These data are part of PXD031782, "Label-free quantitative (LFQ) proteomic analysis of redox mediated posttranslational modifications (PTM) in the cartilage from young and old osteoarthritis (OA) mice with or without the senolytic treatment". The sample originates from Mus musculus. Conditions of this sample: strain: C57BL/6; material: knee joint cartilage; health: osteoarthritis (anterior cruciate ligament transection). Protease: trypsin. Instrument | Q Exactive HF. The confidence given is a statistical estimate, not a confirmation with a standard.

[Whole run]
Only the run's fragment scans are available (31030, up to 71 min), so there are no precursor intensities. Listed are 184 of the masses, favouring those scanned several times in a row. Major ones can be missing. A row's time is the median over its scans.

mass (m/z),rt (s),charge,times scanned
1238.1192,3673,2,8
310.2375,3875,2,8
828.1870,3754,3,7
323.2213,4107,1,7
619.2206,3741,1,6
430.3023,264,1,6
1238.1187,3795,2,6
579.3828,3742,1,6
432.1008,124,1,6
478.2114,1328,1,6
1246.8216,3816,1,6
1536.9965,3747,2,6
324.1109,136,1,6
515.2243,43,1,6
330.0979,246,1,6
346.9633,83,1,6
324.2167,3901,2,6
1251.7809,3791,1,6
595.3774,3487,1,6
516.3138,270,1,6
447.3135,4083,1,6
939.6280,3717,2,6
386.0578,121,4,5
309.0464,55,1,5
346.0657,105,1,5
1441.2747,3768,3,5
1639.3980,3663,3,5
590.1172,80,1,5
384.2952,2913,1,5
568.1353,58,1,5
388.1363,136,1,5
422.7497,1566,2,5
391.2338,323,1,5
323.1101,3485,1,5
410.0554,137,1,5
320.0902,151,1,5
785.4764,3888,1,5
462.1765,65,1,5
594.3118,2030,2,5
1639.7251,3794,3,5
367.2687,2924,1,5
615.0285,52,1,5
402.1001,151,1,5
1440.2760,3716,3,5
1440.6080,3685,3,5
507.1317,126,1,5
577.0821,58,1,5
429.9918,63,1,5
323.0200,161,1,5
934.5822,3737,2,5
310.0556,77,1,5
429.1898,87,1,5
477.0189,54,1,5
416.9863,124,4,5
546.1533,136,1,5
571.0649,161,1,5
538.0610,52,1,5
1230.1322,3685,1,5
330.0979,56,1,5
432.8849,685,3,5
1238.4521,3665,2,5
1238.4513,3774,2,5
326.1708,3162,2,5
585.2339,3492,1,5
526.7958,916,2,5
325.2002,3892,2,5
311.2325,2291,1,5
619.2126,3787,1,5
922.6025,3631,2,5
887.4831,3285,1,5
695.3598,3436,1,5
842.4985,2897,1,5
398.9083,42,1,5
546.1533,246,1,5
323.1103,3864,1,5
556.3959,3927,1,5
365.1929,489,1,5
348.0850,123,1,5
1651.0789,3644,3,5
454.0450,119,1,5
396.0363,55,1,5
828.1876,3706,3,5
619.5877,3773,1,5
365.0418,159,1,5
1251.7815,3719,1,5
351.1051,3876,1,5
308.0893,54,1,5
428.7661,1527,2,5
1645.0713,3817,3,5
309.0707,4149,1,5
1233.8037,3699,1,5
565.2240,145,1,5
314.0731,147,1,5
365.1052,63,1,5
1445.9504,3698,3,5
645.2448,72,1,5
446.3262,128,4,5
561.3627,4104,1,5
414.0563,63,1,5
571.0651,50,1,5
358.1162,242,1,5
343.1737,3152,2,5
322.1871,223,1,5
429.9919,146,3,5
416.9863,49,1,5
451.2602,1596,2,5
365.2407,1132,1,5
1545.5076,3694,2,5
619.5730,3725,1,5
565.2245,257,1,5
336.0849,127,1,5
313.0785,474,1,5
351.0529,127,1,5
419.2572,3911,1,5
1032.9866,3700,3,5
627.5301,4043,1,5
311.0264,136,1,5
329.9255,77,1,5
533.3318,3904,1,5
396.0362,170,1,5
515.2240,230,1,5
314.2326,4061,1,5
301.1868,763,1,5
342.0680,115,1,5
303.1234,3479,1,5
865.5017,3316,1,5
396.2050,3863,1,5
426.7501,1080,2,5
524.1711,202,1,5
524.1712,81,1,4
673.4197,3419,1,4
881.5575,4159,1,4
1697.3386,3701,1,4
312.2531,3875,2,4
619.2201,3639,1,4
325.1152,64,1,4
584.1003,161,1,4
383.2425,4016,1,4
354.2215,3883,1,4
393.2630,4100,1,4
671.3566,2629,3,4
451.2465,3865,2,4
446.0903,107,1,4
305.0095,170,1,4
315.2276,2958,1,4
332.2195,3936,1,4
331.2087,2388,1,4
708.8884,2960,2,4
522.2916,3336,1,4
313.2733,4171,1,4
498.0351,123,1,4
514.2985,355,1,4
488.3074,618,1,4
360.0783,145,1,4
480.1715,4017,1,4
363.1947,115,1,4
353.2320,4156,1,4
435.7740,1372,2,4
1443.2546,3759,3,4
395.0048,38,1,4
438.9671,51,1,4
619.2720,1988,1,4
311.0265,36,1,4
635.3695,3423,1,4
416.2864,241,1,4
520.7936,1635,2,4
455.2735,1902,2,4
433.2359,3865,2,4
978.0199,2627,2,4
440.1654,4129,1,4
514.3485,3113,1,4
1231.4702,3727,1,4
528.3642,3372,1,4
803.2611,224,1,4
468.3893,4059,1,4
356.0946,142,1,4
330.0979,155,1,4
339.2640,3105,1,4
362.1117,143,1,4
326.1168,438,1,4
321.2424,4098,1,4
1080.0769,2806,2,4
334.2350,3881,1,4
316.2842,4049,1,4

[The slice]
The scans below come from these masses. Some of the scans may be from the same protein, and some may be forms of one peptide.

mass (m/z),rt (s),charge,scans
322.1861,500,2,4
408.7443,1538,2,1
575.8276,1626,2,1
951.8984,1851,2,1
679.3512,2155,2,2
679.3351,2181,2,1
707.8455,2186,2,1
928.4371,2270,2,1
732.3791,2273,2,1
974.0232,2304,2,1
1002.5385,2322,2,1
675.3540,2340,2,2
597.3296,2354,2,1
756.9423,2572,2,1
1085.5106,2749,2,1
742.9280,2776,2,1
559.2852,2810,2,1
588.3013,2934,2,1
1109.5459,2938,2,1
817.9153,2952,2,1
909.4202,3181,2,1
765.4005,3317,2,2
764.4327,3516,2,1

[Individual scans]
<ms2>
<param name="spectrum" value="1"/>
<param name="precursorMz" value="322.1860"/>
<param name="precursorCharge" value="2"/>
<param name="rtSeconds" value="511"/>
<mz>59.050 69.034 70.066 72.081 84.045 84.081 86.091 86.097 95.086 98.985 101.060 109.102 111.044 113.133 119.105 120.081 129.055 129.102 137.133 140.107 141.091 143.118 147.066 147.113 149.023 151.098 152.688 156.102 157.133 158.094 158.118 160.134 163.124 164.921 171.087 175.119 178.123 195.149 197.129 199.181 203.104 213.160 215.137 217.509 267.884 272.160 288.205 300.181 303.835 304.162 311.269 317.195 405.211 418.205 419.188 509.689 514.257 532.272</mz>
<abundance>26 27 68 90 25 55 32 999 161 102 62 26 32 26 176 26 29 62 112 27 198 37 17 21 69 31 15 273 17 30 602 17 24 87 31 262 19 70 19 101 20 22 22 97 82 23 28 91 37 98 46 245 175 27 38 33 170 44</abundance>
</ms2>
Best hit: unassigned

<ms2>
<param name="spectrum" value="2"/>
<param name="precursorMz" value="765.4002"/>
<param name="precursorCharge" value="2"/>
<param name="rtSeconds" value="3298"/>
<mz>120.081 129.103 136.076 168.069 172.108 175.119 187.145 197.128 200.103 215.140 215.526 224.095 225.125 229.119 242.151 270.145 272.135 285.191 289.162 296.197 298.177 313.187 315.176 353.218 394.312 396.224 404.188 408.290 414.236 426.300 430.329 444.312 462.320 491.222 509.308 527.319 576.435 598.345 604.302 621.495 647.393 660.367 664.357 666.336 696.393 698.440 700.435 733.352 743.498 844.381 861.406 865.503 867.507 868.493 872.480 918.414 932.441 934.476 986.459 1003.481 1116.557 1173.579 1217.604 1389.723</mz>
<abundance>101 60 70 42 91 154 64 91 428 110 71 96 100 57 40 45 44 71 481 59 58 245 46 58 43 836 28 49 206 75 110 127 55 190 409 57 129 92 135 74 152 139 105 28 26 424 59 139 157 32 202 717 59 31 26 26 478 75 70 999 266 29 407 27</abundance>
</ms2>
Best hit: [+43.0058]-GVITIAAQELSDNR
Chance of being right: 85%
Next best: none of these, probability 15%
Source protein: Copine-2 (Cpne2, P59108)
Marked peaks: y1 (175.119), y2 (289.162), y3 (404.188), y4 (491.222), y5 (604.302), y6 (733.352), y7 (861.406), y8 (932.441), y9 (1003.481), y10 (1116.557), y11 (1217.604), b2 (200.103), b3 (313.187), b4 (414.236), b5 (527.319), y2-NH3 (272.135), y7-NH3 (844.381), y9-NH3 (986.459), b4-H2O (396.224), b5-H2O (509.308), a2 (172.108), a3 (285.191), int. IT-CO (187.145), int. IT-H2O (197.128), int. IT (215.140)

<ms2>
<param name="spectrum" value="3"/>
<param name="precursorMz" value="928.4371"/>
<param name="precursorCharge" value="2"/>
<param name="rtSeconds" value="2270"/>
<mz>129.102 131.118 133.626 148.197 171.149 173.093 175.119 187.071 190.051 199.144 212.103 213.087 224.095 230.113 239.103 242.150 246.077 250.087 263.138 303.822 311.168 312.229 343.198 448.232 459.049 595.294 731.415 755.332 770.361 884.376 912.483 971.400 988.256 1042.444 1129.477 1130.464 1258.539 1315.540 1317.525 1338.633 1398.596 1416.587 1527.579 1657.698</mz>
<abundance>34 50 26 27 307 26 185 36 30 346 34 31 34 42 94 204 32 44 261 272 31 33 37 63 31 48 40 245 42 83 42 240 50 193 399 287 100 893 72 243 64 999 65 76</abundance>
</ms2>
Best hit: VVLQTGESASEC[+57.0215]FC[+57.0215]LR
Chance of being right: 99%
Source protein: Trafficking protein particle complex subunit 11 (Trappc11, B2RXC1)
Marked peaks: y1 (175.119), y3 (448.232), y5 (755.332), y6 (884.376), y7 (971.400), y8 (1042.444), y9 (1129.477), y11 (1315.540), y12 (1416.587), b2 (199.144), b3 (312.229), a2 (171.149), int. GE (187.071), int. QT-H2O (212.103), int. QT (230.113), int. LQ (242.150), int. LQT (343.198)

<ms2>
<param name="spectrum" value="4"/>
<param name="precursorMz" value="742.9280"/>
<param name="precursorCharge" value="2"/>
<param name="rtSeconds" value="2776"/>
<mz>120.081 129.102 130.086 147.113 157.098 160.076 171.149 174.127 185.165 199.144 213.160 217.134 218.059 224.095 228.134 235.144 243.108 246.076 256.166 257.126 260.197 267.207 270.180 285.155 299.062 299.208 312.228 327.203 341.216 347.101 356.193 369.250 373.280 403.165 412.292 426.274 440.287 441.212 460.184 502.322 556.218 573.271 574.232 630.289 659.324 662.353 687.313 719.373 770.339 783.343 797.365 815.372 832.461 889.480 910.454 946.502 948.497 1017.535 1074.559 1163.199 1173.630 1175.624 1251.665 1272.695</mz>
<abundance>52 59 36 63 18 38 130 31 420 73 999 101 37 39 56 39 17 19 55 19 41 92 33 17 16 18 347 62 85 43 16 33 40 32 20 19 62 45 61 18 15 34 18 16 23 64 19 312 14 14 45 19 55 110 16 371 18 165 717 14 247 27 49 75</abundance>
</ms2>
Best hit: VLVVGAGGIGC[+57.0215]ELLK
Chance of being right: 99%
Source protein: SUMO-activating enzyme subunit 2 (Uba2, Q9Z1F9)
Marked peaks: y1 (147.113), y2 (260.197), y3 (373.280), y4 (502.322), y5 (662.353), y6 (719.373), y7 (832.461), y8 (889.480), y9 (946.502), y10 (1017.535), y11 (1074.559), y12 (1173.630), y13 (1272.695), b2 (213.160), b3 (312.228), y1-H2O (129.102), y1-NH3 (130.086), a2 (185.165), int. VG (157.098), int. VV-CO (171.149), int. VV (199.144), int. GC[+57.0215] (218.059), int. VGA (228.134), int. GAGG (243.108), int. VVG (256.166), int. VGAG (285.155), int. VVGA (327.203), int. GC[+57.0215]E (347.101), int. LVVG (369.250), int. C[+57.0215]EL (403.165), int. IGC[+57.0215]E (460.184)

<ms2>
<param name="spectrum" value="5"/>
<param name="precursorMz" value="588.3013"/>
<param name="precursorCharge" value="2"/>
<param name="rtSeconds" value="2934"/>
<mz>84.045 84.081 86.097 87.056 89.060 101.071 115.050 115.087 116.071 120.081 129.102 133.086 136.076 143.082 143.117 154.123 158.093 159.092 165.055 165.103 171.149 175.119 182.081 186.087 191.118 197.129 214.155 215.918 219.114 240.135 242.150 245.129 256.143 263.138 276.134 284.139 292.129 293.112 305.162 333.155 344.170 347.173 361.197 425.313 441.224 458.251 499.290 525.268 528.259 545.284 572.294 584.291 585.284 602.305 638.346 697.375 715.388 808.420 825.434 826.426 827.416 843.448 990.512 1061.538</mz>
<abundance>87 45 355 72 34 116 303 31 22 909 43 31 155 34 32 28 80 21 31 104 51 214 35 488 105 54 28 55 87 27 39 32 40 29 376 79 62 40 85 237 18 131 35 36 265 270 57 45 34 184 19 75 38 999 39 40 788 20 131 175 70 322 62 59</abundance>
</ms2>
Best hit: [+43.0058]-AAFQLGSPWR
Chance of being right: 90%
Source protein: Aldehyde dehydrogenase, mitochondrial (Aldh2, P47738)
Marked peaks: y1 (175.119), y2 (361.197), y3 (458.251), y4 (545.284), y5 (602.305), y6 (715.388), y7 (843.448), y8 (990.512), b1 (115.050), b2 (186.087), b3 (333.155), y2-NH3 (344.170), y3-NH3 (441.224), y4-NH3 (528.259), y5-H2O (584.291), y5-NH3 (585.284), y6-H2O (697.375), y7-H2O (825.434), y7-NH3 (826.426), a1 (87.056), a2 (158.093), a3 (305.162), int. AF-CO (191.118), int. QL-CO (214.155), int. AF (219.114), int. QL (242.150), int. PW-CO (256.143), int. FQ (276.134), int. PW (284.139), int. AFQ (347.173), Q-NH3 immonium (84.045), L/I immonium (86.097), Q immonium (101.071), F immonium (120.081), W immonium (159.092)

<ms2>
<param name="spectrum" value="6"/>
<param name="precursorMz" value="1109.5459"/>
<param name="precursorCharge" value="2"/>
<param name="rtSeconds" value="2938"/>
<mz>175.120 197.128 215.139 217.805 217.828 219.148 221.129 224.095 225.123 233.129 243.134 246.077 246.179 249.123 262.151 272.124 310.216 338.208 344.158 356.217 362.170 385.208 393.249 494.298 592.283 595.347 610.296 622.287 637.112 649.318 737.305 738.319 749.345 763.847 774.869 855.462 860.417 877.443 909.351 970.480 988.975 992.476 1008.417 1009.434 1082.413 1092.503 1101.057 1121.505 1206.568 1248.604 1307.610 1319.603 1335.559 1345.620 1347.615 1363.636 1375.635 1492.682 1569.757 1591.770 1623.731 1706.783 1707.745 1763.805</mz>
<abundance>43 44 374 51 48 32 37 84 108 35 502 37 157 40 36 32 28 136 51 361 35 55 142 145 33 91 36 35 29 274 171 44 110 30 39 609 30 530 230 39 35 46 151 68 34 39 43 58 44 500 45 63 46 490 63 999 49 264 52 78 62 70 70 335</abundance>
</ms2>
Best hit: EILVGDVGQTVDDPYTTFVK, carrying a sodium ion in place of a proton (+21.982 Da) at an undetermined site
Chance of being right: 90%
Source protein: Cofilin-1 (Cfl1, P18760)
Marked peaks: y2 (246.179), y3 (393.249), y4 (494.298), y5 (595.347), y7 (855.462), y8 (970.480), y10 (1206.568), y11 (1307.610), y13 (1492.682), y14 (1591.770), y15 (1706.783), y16 (1763.805), b2 (243.134), b3 (356.217), b12 (1248.604), b13 (1363.636), b15 (1623.731), b2-H2O (225.123), b3-H2O (338.208), b13-H2O (1345.620), b16-NH3 (1707.745), a2 (215.139), int. TF-CO (221.129), int. TF (249.123), int. VGD (272.124), int. PYT-H2O (344.158), int. PYT (362.170), int. LVGD (385.208)

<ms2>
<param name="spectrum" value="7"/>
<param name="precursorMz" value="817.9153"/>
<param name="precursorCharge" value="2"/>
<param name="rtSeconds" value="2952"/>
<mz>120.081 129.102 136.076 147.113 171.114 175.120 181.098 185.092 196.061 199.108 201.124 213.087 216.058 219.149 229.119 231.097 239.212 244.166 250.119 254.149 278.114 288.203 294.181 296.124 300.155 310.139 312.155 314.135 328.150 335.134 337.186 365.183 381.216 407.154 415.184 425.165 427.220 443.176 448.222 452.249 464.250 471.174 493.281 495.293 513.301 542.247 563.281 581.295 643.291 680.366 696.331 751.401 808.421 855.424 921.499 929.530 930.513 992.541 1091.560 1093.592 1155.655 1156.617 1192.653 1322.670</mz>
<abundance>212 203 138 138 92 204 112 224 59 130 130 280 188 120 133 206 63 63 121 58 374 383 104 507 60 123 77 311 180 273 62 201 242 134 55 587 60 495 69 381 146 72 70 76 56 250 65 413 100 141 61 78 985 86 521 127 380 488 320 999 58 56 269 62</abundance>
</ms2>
Best hit: DPTEVTAIGAVEASFK
Chance of being right: 99%
Source protein: Pyruvate kinase PKLR (Pklr, P53657)
Marked peaks: y1 (147.113), y2 (294.181), y3 (381.216), y4 (452.249), y5 (581.295), y6 (680.366), y7 (751.401), y8 (808.421), y9 (921.499), y10 (992.541), y11 (1093.592), y12 (1192.653), b2 (213.087), b3 (314.135), b4 (443.176), b5 (542.247), b6 (643.291), y1-H2O (129.102), y5-H2O (563.281), b3-H2O (296.124), b4-H2O (425.165), b7-H2O (696.331), a2 (185.092), a4 (415.184), int. IG (171.114), int. PT-H2O (181.098), int. PT (199.108), int. VT (201.124), int. EV (229.119), int. TE (231.097), int. AVE (300.155), int. PTE-H2O (310.139), int. PTE (328.150), int. PTEV (427.220), F immonium (120.081)

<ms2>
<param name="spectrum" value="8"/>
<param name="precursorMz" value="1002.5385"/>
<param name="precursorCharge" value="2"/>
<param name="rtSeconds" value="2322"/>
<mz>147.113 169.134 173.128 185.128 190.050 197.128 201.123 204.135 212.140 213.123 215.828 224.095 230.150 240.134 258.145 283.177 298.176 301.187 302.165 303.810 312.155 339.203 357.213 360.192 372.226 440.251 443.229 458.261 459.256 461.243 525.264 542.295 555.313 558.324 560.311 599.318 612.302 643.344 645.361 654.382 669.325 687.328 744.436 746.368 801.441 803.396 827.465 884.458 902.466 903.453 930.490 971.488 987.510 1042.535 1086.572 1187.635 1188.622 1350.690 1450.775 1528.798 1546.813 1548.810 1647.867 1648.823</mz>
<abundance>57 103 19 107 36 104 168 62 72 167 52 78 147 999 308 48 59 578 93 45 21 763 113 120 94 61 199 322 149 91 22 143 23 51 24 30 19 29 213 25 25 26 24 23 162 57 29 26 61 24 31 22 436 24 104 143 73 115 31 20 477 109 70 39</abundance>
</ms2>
Best hit: [+57.0215]-VTVTPVYTVGEGVSVSAPGK
Chance of being right: 70%
Next best: none of these, probability 30%
Source protein: Collagen alpha-1(XIV) chain (Col14a1, Q80X19), if the peptide is right
Marked peaks: y1 (147.113), y2 (204.135), y3 (301.187), y4 (372.226), y5 (459.256), y6 (558.324), y7 (645.361), y9 (801.441), y10 (930.490), y11 (987.510), y12 (1086.572), y13 (1187.635), y14 (1350.690), y16 (1546.813), y17 (1647.867), b2 (258.145), b3 (357.213), b4 (458.261), b5 (555.313), b6 (654.382), y3-H2O (283.177), y16-H2O (1528.798), b2-H2O (240.134), b3-H2O (339.203), b4-H2O (440.251), a2 (230.150), int. PV-CO (169.134), int. TV-CO (173.128), int. PV (197.128), int. TV (201.123), int. VTP (298.176), int. PVY (360.192), int. TPVY (461.243), int. PVYTV (560.311)

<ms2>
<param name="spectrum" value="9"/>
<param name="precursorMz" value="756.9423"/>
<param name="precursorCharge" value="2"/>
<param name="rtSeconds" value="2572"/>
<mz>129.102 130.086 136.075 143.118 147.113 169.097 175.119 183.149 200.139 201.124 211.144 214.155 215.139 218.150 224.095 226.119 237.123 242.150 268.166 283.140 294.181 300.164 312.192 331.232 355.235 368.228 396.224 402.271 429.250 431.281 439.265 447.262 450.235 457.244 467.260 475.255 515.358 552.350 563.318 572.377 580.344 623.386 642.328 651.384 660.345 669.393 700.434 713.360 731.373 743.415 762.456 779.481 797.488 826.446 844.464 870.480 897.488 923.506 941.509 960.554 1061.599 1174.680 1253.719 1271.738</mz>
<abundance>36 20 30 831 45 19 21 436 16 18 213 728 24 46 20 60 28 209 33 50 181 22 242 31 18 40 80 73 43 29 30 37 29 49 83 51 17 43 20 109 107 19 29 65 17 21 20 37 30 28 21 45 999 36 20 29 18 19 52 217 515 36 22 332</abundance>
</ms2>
Best hit: [+57.0215]-LAPITYPQGLALAK
Chance of being right: 70%
Next best: none of these, probability 30%
Source protein: Ras-related C3 botulinum toxin substrate 2 (Rac2, Q05144), if the peptide is right
Marked peaks: y1 (147.113), y2 (218.150), y3 (331.232), y4 (402.271), y5 (515.358), y6 (572.377), y7 (700.434), y8 (797.488), y9 (960.554), y10 (1061.599), y11 (1174.680), y12 (1271.738), b2 (242.150), b8 (941.509), y1-H2O (129.102), y1-NH3 (130.086), y2-H2O (200.139), y2-NH3 (201.124), y12-H2O (1253.719), b8-H2O (923.506), a1 (143.118), a2 (214.155), int. AP (169.097), int. PI-CO (183.149), int. PI (211.144), int. IT (215.139), int. PQ (226.119), int. PQG (283.140), int. PIT-H2O (294.181), int. PIT (312.192), int. GLAL (355.235), int. PQGL (396.224), int. PQGLA (467.260), int. PITY (475.255), int. PQGLAL (580.344), Y immonium (136.075)

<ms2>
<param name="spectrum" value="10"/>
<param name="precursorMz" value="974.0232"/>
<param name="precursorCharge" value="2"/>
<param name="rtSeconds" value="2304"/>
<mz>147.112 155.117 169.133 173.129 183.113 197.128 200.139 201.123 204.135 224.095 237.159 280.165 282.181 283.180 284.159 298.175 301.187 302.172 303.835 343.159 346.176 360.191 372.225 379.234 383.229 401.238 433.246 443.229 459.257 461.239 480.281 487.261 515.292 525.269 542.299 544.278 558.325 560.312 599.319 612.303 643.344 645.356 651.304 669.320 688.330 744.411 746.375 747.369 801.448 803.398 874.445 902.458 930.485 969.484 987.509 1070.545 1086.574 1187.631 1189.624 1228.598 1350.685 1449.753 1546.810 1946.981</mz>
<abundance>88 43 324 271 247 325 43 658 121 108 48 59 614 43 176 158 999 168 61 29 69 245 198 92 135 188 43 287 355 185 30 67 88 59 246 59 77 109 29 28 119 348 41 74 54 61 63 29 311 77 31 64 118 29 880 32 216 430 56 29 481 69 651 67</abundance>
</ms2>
Best hit: VTVTPVYTVGEGVSVSAPGK
Chance of being right: 99%
Source protein: Collagen alpha-1(XIV) chain (Col14a1, Q80X19)
Marked peaks: y1 (147.112), y2 (204.135), y3 (301.187), y4 (372.225), y5 (459.257), y6 (558.325), y7 (645.356), y9 (801.448), y10 (930.485), y11 (987.509), y12 (1086.574), y13 (1187.631), y14 (1350.685), y15 (1449.753), y16 (1546.810), b2 (201.123), b4 (401.238), y3-NH3 (284.159), y11-H2O (969.484), b2-H2O (183.113), b3-H2O (282.181), b4-H2O (383.229), b5-H2O (480.281), a2 (173.129), int. PV-CO (169.133), int. PV (197.128), int. VTP-H2O (280.165), int. VTP (298.175), int. TVT (302.172), int. VGEG (343.159), int. PVY (360.191), int. TPVY (461.239)

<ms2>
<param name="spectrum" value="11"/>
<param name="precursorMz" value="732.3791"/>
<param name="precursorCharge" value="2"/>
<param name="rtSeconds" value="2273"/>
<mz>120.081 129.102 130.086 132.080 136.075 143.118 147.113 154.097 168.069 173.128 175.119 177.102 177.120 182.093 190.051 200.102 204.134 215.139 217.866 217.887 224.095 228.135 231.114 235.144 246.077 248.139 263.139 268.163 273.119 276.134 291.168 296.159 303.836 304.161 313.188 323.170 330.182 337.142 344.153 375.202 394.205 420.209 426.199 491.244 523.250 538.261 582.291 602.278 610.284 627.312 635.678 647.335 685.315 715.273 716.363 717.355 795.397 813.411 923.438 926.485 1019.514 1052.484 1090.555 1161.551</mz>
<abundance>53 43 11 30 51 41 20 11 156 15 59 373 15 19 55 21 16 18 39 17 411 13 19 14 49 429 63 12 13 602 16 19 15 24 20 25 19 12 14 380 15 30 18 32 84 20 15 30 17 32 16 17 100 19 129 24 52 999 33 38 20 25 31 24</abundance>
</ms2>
Best hit: [+57.0215]-FAVYLPPQAESGK
Chance of being right: 75%
Next best: none of these, probability 25%
Source protein: S-formylglutathione hydrolase (Esd, Q9R0P3), if the peptide is right
Marked peaks: y1 (147.113), y2 (204.134), y3 (291.168), y4 (420.209), y5 (491.244), y7 (716.363), y8 (813.411), y9 (926.485), b2 (276.134), b3 (375.202), b4 (538.261), y1-H2O (129.102), y1-NH3 (130.086), y6-NH3 (602.278), y8-H2O (795.397), a1 (177.102), a2 (248.139), int. QA (200.102), int. VY-CO (235.144), int. VY (263.139), int. PPQ (323.170), int. PPQA (394.205), int. PQAE (426.199), int. PPQAE (523.250), int. PPQAES (610.284), F immonium (120.081), Y immonium (136.075)

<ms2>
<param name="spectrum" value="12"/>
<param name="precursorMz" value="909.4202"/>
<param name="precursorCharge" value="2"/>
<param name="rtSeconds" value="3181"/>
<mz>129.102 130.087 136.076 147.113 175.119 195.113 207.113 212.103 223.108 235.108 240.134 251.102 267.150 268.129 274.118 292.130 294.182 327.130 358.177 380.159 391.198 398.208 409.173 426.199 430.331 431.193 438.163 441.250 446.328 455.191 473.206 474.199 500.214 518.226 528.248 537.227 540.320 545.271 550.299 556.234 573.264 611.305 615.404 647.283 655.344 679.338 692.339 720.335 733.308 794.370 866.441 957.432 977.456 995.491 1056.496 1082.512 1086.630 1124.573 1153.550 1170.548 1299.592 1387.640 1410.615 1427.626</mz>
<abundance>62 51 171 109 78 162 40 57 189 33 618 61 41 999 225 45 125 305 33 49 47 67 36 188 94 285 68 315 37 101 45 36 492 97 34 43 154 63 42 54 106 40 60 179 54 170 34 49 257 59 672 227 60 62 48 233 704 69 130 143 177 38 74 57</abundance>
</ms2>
Best hit: [+43.0058]-TFVQENVYDEFVER
Chance of being right: 85%
Next best: none of these, probability 15%
Source protein: Aldehyde dehydrogenase, mitochondrial (Aldh2, P47738)
Marked peaks: y1 (175.119), y4 (550.299), y5 (679.338), y6 (794.370), y7 (957.432), y8 (1056.496), y9 (1170.548), y10 (1299.592), y11 (1427.626), b2 (292.130), b3 (391.198), y11-NH3 (1410.615), b2-H2O (274.118), Y immonium (136.076)

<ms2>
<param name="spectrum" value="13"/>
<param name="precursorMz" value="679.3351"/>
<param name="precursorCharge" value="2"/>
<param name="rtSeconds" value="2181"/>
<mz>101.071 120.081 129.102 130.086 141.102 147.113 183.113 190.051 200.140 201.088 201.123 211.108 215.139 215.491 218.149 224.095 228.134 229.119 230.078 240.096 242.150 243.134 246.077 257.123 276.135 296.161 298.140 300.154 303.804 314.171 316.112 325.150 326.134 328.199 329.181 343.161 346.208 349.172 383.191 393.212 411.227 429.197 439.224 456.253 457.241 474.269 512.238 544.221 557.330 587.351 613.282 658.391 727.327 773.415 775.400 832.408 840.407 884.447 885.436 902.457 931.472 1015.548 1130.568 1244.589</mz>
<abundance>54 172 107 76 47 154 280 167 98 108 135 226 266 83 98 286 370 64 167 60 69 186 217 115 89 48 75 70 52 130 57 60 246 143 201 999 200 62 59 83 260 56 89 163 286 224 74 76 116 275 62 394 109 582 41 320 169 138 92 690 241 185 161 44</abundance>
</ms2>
Best hit: IEFQLNTYSDK
Chance of being right: 90%
Source protein: Matrilin-3 (Matn3, O35701)
Marked peaks: y1 (147.113), y3 (349.172), y4 (512.238), y5 (613.282), y6 (727.327), y7 (840.407), y10 (1244.589), b2 (243.134), y1-H2O (129.102), y1-NH3 (130.086), y5-H2O++ (298.140), a2 (215.139), Q immonium (101.071), F immonium (120.081)
Probably co-isolated: LNDLEDALQQAK/2 at m/z 679.35, with y2 (218.149), b2 (228.134), b3 (343.161), y3 (346.208), y4 (474.269), y5 (587.351), y6 (658.391), y7 (773.415), y8 (902.457), y9 (1015.548), y10 (1130.568)

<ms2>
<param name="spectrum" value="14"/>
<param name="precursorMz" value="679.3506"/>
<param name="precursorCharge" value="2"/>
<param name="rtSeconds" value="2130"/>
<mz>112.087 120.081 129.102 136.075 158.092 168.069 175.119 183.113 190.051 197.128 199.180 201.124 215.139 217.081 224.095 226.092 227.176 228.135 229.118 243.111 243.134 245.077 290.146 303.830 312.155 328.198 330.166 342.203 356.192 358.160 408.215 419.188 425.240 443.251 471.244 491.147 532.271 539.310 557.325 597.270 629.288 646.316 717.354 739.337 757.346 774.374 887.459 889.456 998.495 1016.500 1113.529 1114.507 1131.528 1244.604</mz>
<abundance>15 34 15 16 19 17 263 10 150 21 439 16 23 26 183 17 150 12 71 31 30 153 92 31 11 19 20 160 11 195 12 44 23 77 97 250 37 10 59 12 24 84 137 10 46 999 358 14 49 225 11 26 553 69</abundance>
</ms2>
Best hit: ILDEIGANIEDR
Chance of being right: 99%
Source protein: Pyrroline-5-carboxylate reductase 1, mitochondrial (Pycr1, Q922W5)
Marked peaks: y1 (175.119), y2 (290.146), y3 (419.188), y4 (532.271), y5 (646.316), y6 (717.354), y7 (774.374), y8 (887.459), y9 (1016.500), y10 (1131.528), y11 (1244.604), b2 (227.176), b3 (342.203), b4 (471.244), y1-NH3 (158.092), y5-NH3 (629.288), y7-NH3 (757.346), y9-H2O (998.495), y10-NH3 (1114.507), a2 (199.180), a4 (443.251), int. LD-CO (201.124), int. EI-CO (215.139), int. DE-CO (217.081), int. NI (228.135), int. LD (229.118), int. GAN (243.111), int. EI (243.134), int. DE (245.077), int. IGAN (356.192), int. LDE (358.160), R-NH3 immonium (112.087)

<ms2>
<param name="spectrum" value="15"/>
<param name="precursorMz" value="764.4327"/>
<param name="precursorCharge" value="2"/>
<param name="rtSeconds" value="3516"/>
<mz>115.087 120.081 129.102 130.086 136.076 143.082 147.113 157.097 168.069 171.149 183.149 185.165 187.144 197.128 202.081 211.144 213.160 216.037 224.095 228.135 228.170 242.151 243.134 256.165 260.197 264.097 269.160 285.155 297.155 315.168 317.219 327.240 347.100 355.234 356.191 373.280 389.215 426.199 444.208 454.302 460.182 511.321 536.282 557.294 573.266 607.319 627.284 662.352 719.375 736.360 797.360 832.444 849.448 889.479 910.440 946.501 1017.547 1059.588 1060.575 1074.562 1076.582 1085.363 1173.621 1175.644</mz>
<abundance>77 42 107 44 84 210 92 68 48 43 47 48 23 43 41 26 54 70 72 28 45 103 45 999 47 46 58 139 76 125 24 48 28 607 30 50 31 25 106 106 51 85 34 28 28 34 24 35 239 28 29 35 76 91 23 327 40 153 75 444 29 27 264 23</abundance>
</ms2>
Against scan 4, this peptide measures about 43.01 Da heavier. The peaks in common include scan 4's y3, y5, y6, y8, y9, y10, y11 and y12. Shifted by that mass: that scan's b2 to 256.165, b3 to 355.234.
Best hit: [+43.0058]-VLVVGAGGIGC[+57.0215]ELLK
Chance of being right: 90%
Source protein: SUMO-activating enzyme subunit 2 (Uba2, Q9Z1F9)
Marked peaks: y1 (147.113), y2 (260.197), y3 (373.280), y5 (662.352), y6 (719.375), y8 (889.479), y9 (946.501), y10 (1017.547), y11 (1074.562), y12 (1173.621), b1 (143.082), b2 (256.165), b3 (355.234), b4 (454.302), b5 (511.321), y1-H2O (129.102), y1-NH3 (130.086), a1 (115.087), a2 (228.170), a3 (327.240), int. VG (157.097), int. LV-CO (185.165), int. LV (213.160), int. VGA (228.135), int. EL (243.134), int. VGAG (285.155), int. GC[+57.0215]E (347.100), int. IGC[+57.0215]E (460.182)

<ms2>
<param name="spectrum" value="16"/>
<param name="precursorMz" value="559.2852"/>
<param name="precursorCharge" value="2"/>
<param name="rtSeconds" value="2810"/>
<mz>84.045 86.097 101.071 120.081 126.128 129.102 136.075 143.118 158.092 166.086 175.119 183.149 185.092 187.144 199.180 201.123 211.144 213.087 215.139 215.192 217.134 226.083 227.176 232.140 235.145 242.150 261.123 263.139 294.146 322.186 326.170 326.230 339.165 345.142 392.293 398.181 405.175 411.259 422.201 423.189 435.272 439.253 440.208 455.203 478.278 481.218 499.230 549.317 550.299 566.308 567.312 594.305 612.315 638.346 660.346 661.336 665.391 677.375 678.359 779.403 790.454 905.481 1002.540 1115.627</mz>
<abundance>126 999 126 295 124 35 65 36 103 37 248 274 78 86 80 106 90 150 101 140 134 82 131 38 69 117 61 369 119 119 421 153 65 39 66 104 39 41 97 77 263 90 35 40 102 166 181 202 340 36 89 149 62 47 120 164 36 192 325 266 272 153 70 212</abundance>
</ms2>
Best hit: [-17.0265]-QNLTQDLFR
Chance of being right: 99%
Source protein: 3-hydroxyisobutyryl-CoA hydrolase, mitochondrial (Hibch, Q8QZS1)
Marked peaks: y1 (175.119), y2 (322.186), y3 (435.272), y4 (550.299), y5 (678.359), y6 (779.403), b2 (226.083), b3 (339.165), b4 (440.208), y1-NH3 (158.092), y5-H2O (660.346), y5-NH3 (661.336), b4-H2O (422.201), b4-NH3 (423.189), a1 (84.045), int. LT-CO (187.144), int. LT (215.139), int. TQD (345.142), L/I immonium (86.097), Q immonium (101.071), F immonium (120.081)

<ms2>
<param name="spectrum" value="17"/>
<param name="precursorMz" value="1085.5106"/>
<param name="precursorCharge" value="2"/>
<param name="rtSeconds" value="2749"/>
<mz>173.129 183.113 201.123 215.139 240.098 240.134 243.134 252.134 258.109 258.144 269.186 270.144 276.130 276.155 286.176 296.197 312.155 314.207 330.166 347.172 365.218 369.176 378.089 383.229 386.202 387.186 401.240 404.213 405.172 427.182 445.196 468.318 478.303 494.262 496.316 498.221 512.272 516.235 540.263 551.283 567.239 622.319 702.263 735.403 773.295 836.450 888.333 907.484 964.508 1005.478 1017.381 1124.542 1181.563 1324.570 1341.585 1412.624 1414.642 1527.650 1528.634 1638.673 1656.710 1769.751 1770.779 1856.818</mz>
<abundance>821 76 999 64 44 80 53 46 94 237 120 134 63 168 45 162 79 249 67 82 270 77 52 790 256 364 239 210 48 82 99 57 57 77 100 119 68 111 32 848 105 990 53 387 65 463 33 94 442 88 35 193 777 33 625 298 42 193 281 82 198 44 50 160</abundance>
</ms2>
Best hit: SLISIEDAC[+57.0215]GC[+57.0215]GATLAFQEK
Chance of being right: 99%
Source protein: Matrilin-3 (Matn3, O35701)
Marked peaks: y2 (276.155), y3 (404.213), y4 (551.283), y5 (622.319), y6 (735.403), y7 (836.450), y8 (907.484), y9 (964.508), y10 (1124.542), y11 (1181.563), y12 (1341.585), y13 (1412.624), y14 (1527.650), y15 (1656.710), y17 (1856.818), b2 (201.123), b3 (314.207), b4 (401.240), y2-H2O (258.144), y3-H2O (386.202), y3-NH3 (387.186), y12-NH3 (1324.570), y15-H2O (1638.673), b2-H2O (183.113), b3-H2O (296.197), b4-H2O (383.229), b5-H2O (496.316), a2 (173.129), int. TL (215.139), int. QE-H2O (240.098), int. IE (243.134), int. QE (258.109), int. ATL (286.176), int. SIE-H2O (312.155), int. SIE (330.166), int. AFQ (347.172), int. C[+57.0215]GC[+57.0215] (378.089)

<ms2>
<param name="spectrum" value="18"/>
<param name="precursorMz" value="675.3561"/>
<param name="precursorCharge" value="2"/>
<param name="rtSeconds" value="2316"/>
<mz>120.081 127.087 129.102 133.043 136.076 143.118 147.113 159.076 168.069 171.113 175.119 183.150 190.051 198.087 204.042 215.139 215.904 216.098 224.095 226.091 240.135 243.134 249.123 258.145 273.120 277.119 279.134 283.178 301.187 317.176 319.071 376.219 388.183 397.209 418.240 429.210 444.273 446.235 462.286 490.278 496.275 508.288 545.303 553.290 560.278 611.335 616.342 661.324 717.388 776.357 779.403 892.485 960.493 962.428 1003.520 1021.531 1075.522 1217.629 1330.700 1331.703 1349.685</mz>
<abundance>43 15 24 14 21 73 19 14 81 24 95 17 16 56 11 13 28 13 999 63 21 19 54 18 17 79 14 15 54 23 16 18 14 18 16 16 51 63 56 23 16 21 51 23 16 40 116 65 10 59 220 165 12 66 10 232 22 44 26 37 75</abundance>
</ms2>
Best hit: ASGIELYAVGVDR
Chance of being right: 99%
Source protein: Matrilin-3 (Matn3, O35701)
Marked peaks: y1 (175.119), y4 (446.235), y5 (545.303), y6 (616.342), y7 (779.403), y8 (892.485), y9 (1021.531), b2 (159.076), b3 (216.098), y2-NH3 (273.120), y4-NH3 (429.210), y9-H2O (1003.520), b3-H2O (198.087), int. SGI-H2O (240.135), int. SGI (258.145), Y immonium (136.076)

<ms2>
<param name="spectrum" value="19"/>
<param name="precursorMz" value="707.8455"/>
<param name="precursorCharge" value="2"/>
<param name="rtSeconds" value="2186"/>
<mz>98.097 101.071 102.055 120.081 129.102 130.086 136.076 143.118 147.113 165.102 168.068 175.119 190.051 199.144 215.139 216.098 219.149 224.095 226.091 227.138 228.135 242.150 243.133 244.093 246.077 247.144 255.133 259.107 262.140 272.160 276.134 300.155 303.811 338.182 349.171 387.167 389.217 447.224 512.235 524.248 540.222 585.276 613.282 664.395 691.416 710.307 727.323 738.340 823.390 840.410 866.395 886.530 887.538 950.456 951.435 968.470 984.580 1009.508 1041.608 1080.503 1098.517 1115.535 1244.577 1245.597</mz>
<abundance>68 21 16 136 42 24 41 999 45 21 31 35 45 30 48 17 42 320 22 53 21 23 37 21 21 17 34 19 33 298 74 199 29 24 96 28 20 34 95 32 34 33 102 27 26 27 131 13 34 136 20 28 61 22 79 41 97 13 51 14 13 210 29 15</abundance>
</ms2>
Compared with scan 13, this peptide measures about 57.02 Da heavier. The peaks in common include scan 13's y1, y3, y4, y5, y6, y7 and y10. Shifted by that mass: scan 13's b2 to 300.155.
Best hit: [+57.0215]-IEFQLNTYSDK
Chance of being right: 85%
Next best: none of these, probability 15%
Source protein: Matrilin-3 (Matn3, O35701)
Marked peaks: y1 (147.113), y2 (262.140), y3 (349.171), y4 (512.235), y5 (613.282), y6 (727.323), y7 (840.410), y8 (968.470), y9 (1115.535), y10 (1244.577), b2 (300.155), b3 (447.224), y1-H2O (129.102), y1-NH3 (130.086), y7-NH3 (823.390), y8-H2O (950.456), y8-NH3 (951.435), y9-NH3 (1098.517), a1 (143.118), a2 (272.160), int. NT (216.098), int. LN (228.135), int. QL (242.150), int. FQ (276.134), int. FQL (389.217), Q immonium (101.071), E immonium (102.055), F immonium (120.081), Y immonium (136.076)

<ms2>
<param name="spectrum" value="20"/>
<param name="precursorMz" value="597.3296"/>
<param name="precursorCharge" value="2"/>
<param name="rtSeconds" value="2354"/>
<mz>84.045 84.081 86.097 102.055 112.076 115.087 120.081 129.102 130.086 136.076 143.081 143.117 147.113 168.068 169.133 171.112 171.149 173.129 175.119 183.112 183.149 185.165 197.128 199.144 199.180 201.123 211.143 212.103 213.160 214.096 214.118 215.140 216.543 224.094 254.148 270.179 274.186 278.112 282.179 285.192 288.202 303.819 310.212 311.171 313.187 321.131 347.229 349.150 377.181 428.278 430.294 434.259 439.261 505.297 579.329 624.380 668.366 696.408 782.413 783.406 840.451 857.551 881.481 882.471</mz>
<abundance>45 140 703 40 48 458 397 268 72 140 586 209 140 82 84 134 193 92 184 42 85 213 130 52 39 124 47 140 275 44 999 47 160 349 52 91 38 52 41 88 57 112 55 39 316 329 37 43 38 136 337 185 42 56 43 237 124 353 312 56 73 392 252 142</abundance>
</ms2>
Best hit: [+43.0058]-VAVVNYASTVK
Chance of being right: 85%
Next best: none of these, probability 15%
Source protein: Matrilin-3 (Matn3, O35701)
Marked peaks: y1 (147.113), y3 (347.229), y4 (434.259), y5 (505.297), y6 (668.366), y7 (782.413), y8 (881.481), b1 (143.081), b2 (214.118), b3 (313.187), y1-H2O (129.102), y1-NH3 (130.086), a1 (115.087), a3 (285.192), int. AVV (270.179), int. NYA (349.150), int. VNY (377.181), K-NH3 immonium (84.081), Y immonium (136.076)

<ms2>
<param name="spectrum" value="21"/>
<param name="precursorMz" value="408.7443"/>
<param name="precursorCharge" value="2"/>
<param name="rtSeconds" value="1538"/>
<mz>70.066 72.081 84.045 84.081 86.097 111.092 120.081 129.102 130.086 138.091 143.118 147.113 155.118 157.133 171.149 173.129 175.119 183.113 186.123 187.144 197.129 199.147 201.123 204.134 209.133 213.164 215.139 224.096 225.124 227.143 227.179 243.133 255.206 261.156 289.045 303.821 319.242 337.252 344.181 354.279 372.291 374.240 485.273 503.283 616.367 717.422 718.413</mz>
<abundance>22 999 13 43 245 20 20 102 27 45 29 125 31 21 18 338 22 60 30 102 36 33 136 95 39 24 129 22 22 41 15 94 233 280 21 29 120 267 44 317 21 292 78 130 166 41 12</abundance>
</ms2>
Best hit: VTLELGGK
Chance of being right: 99%
Source protein: Aldehyde dehydrogenase, mitochondrial (Aldh2, P47738) (or a close relative)
Marked peaks: y1 (147.113), y2 (204.134), y3 (261.156), y4 (374.240), y5 (503.283), y6 (616.367), b2 (201.123), y1-H2O (129.102), y1-NH3 (130.086), y2-H2O (186.123), y5-H2O (485.273), b2-H2O (183.113), a2 (173.129), int. TL-CO (187.144), int. TL-H2O (197.129), int. TL (215.139), int. LE-H2O (225.124), int. LE (243.133), int. TLE (344.181), V immonium (72.081), E-H2O immonium (84.045), K-NH3 immonium (84.081), L/I immonium (86.097)

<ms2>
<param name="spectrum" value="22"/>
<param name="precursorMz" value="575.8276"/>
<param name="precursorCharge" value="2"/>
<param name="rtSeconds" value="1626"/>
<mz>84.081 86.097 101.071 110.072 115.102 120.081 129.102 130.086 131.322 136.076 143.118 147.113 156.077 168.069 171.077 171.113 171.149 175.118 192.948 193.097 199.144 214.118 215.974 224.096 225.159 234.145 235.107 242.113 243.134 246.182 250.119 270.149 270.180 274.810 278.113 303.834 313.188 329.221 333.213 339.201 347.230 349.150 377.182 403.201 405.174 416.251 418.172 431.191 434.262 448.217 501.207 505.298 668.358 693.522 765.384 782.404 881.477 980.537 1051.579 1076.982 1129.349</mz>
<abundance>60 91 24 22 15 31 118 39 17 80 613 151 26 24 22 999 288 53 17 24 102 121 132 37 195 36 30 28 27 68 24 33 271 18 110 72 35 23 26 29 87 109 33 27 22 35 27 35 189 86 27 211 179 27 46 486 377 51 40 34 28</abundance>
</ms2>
Relative to scan 20, this peptide measures about 43.00 Da lighter. The peaks in common include scan 20's y1, y3, y4, y5, y6, y7 and y8. Shifted by that mass: that scan's b2 to 171.113, b3 to 270.180.
Best hit: VAVVNYASTVK
Chance of being right: 99%
Source protein: Matrilin-3 (Matn3, O35701)
Marked peaks: y1 (147.113), y2 (246.182), y3 (347.230), y4 (434.262), y5 (505.298), y6 (668.358), y7 (782.404), y8 (881.477), y9 (980.537), y10 (1051.579), b2 (171.113), b3 (270.180), y1-H2O (129.102), y1-NH3 (130.086), y3-H2O (329.221), y4-H2O (416.251), y7-NH3 (765.384), a2 (143.118), int. VV-CO (171.149), int. VV (199.144), int. VN (214.118), int. YA (235.107), int. NY-CO (250.119), int. NY (278.113), int. VVN (313.188), int. NYA (349.150), int. VNY (377.182), int. VNYA (448.217), K-NH3 immonium (84.081), Y immonium (136.076)

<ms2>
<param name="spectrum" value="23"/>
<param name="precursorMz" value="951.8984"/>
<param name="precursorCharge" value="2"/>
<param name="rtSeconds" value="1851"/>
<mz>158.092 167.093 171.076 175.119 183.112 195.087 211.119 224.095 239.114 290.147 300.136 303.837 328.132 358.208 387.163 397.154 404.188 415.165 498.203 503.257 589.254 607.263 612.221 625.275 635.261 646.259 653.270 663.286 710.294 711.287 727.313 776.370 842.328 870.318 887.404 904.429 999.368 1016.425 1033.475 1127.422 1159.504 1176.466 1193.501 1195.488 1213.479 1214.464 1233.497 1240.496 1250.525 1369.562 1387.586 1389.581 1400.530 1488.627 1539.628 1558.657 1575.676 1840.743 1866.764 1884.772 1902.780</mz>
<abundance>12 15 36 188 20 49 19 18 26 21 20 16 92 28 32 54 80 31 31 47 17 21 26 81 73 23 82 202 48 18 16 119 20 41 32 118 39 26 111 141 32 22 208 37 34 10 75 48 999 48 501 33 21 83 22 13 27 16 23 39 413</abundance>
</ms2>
Best hit: C[+39.9949]ALSTHGC[+57.0215]EQIC[+57.0215]VNDR
Chance of being right: 70%
Next best: none of these, probability 30%
Source protein: Matrilin-3 (Matn3, O35701), if the peptide is right
Marked peaks: y1 (175.119), y2 (290.147), y3 (404.188), y4 (503.257), y5 (663.286), y6 (776.370), y7 (904.429), y8 (1033.475), y9 (1193.501), y10 (1250.525), y11 (1387.586), y12 (1488.627), y13 (1575.676), b3 (328.132), b4 (415.165), b6 (653.270), b7 (710.294), b8 (870.318), b9 (999.368), b10 (1127.422), b11 (1240.496), b12 (1400.530), y1-NH3 (158.092), y3-NH3 (387.163), y5-NH3 (646.259), y7-NH3 (887.404), y9-NH3 (1176.466), y10-NH3 (1233.497), y11-H2O (1369.562), b4-H2O (397.154), b5-H2O (498.203), b6-H2O (635.261), a3 (300.136), a6 (625.275), a8 (842.328), prec (1902.780), int. HG-CO (167.093), int. HG (195.087), int. TH-CO (211.119), int. TH (239.114)

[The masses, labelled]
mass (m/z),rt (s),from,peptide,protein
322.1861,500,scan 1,not assigned,-
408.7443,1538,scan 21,VTLELGGK,Aldh2 (or a close relative)
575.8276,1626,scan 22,VAVVNYASTVK,Matn3
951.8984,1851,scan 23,C[+39.9949]ALSTHGC[+57.0215]EQIC[+57.0215]VNDR (uncertain),"Matn3, if the peptide is right"
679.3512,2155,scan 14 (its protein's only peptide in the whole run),ILDEIGANIEDR,Pycr1 (rests on one peptide)
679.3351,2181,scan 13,IEFQLNTYSDK,Matn3
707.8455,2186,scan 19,[+57.0215]-IEFQLNTYSDK,Matn3
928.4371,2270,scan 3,VVLQTGESASEC[+57.0215]FC[+57.0215]LR,Trappc11
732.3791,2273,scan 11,[+57.0215]-FAVYLPPQAESGK (uncertain),"Esd, if the peptide is right"
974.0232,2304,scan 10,VTVTPVYTVGEGVSVSAPGK,Col14a1
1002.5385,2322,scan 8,[+57.0215]-VTVTPVYTVGEGVSVSAPGK (uncertain),"Col14a1, if the peptide is right"
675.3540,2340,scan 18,ASGIELYAVGVDR,Matn3
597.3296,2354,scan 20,[+43.0058]-VAVVNYASTVK,Matn3
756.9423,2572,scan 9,[+57.0215]-LAPITYPQGLALAK (uncertain),"Rac2, if the peptide is right"
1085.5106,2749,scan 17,SLISIEDAC[+57.0215]GC[+57.0215]GATLAFQEK,Matn3
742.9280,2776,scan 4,VLVVGAGGIGC[+57.0215]ELLK,Uba2
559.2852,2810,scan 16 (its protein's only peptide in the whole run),[-17.0265]-QNLTQDLFR,Hibch (rests on one peptide)
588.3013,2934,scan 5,[+43.0058]-AAFQLGSPWR,Aldh2
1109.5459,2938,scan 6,EILVGDVGQTVDDPYTTFVK + a sodium ion in place of a proton (+21.982 Da) (site open),Cfl1
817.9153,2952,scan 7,DPTEVTAIGAVEASFK,Pklr
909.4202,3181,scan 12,[+43.0058]-TFVQENVYDEFVER,Aldh2
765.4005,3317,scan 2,[+43.0058]-GVITIAAQELSDNR,Cpne2
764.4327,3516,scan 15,[+43.0058]-VLVVGAGGIGC[+57.0215]ELLK,Uba2

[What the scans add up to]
- Scans 5, 12 and 21: 3 peptides of Aldehyde dehydrogenase, mitochondrial (Aldh2, P47738). These scans cover residues 87-96, 284-291 and 327-340 of its 519 residues. 1 of the peptides could also come from a close relative.
- Scans 13, 17, 18, 19, 20 and 22: 4 peptides of Matrilin-3 (Matn3, O35701). These scans cover residues 117-138, 207-219 and 433-452 of its 481 residues. Scan 23 may belong here too.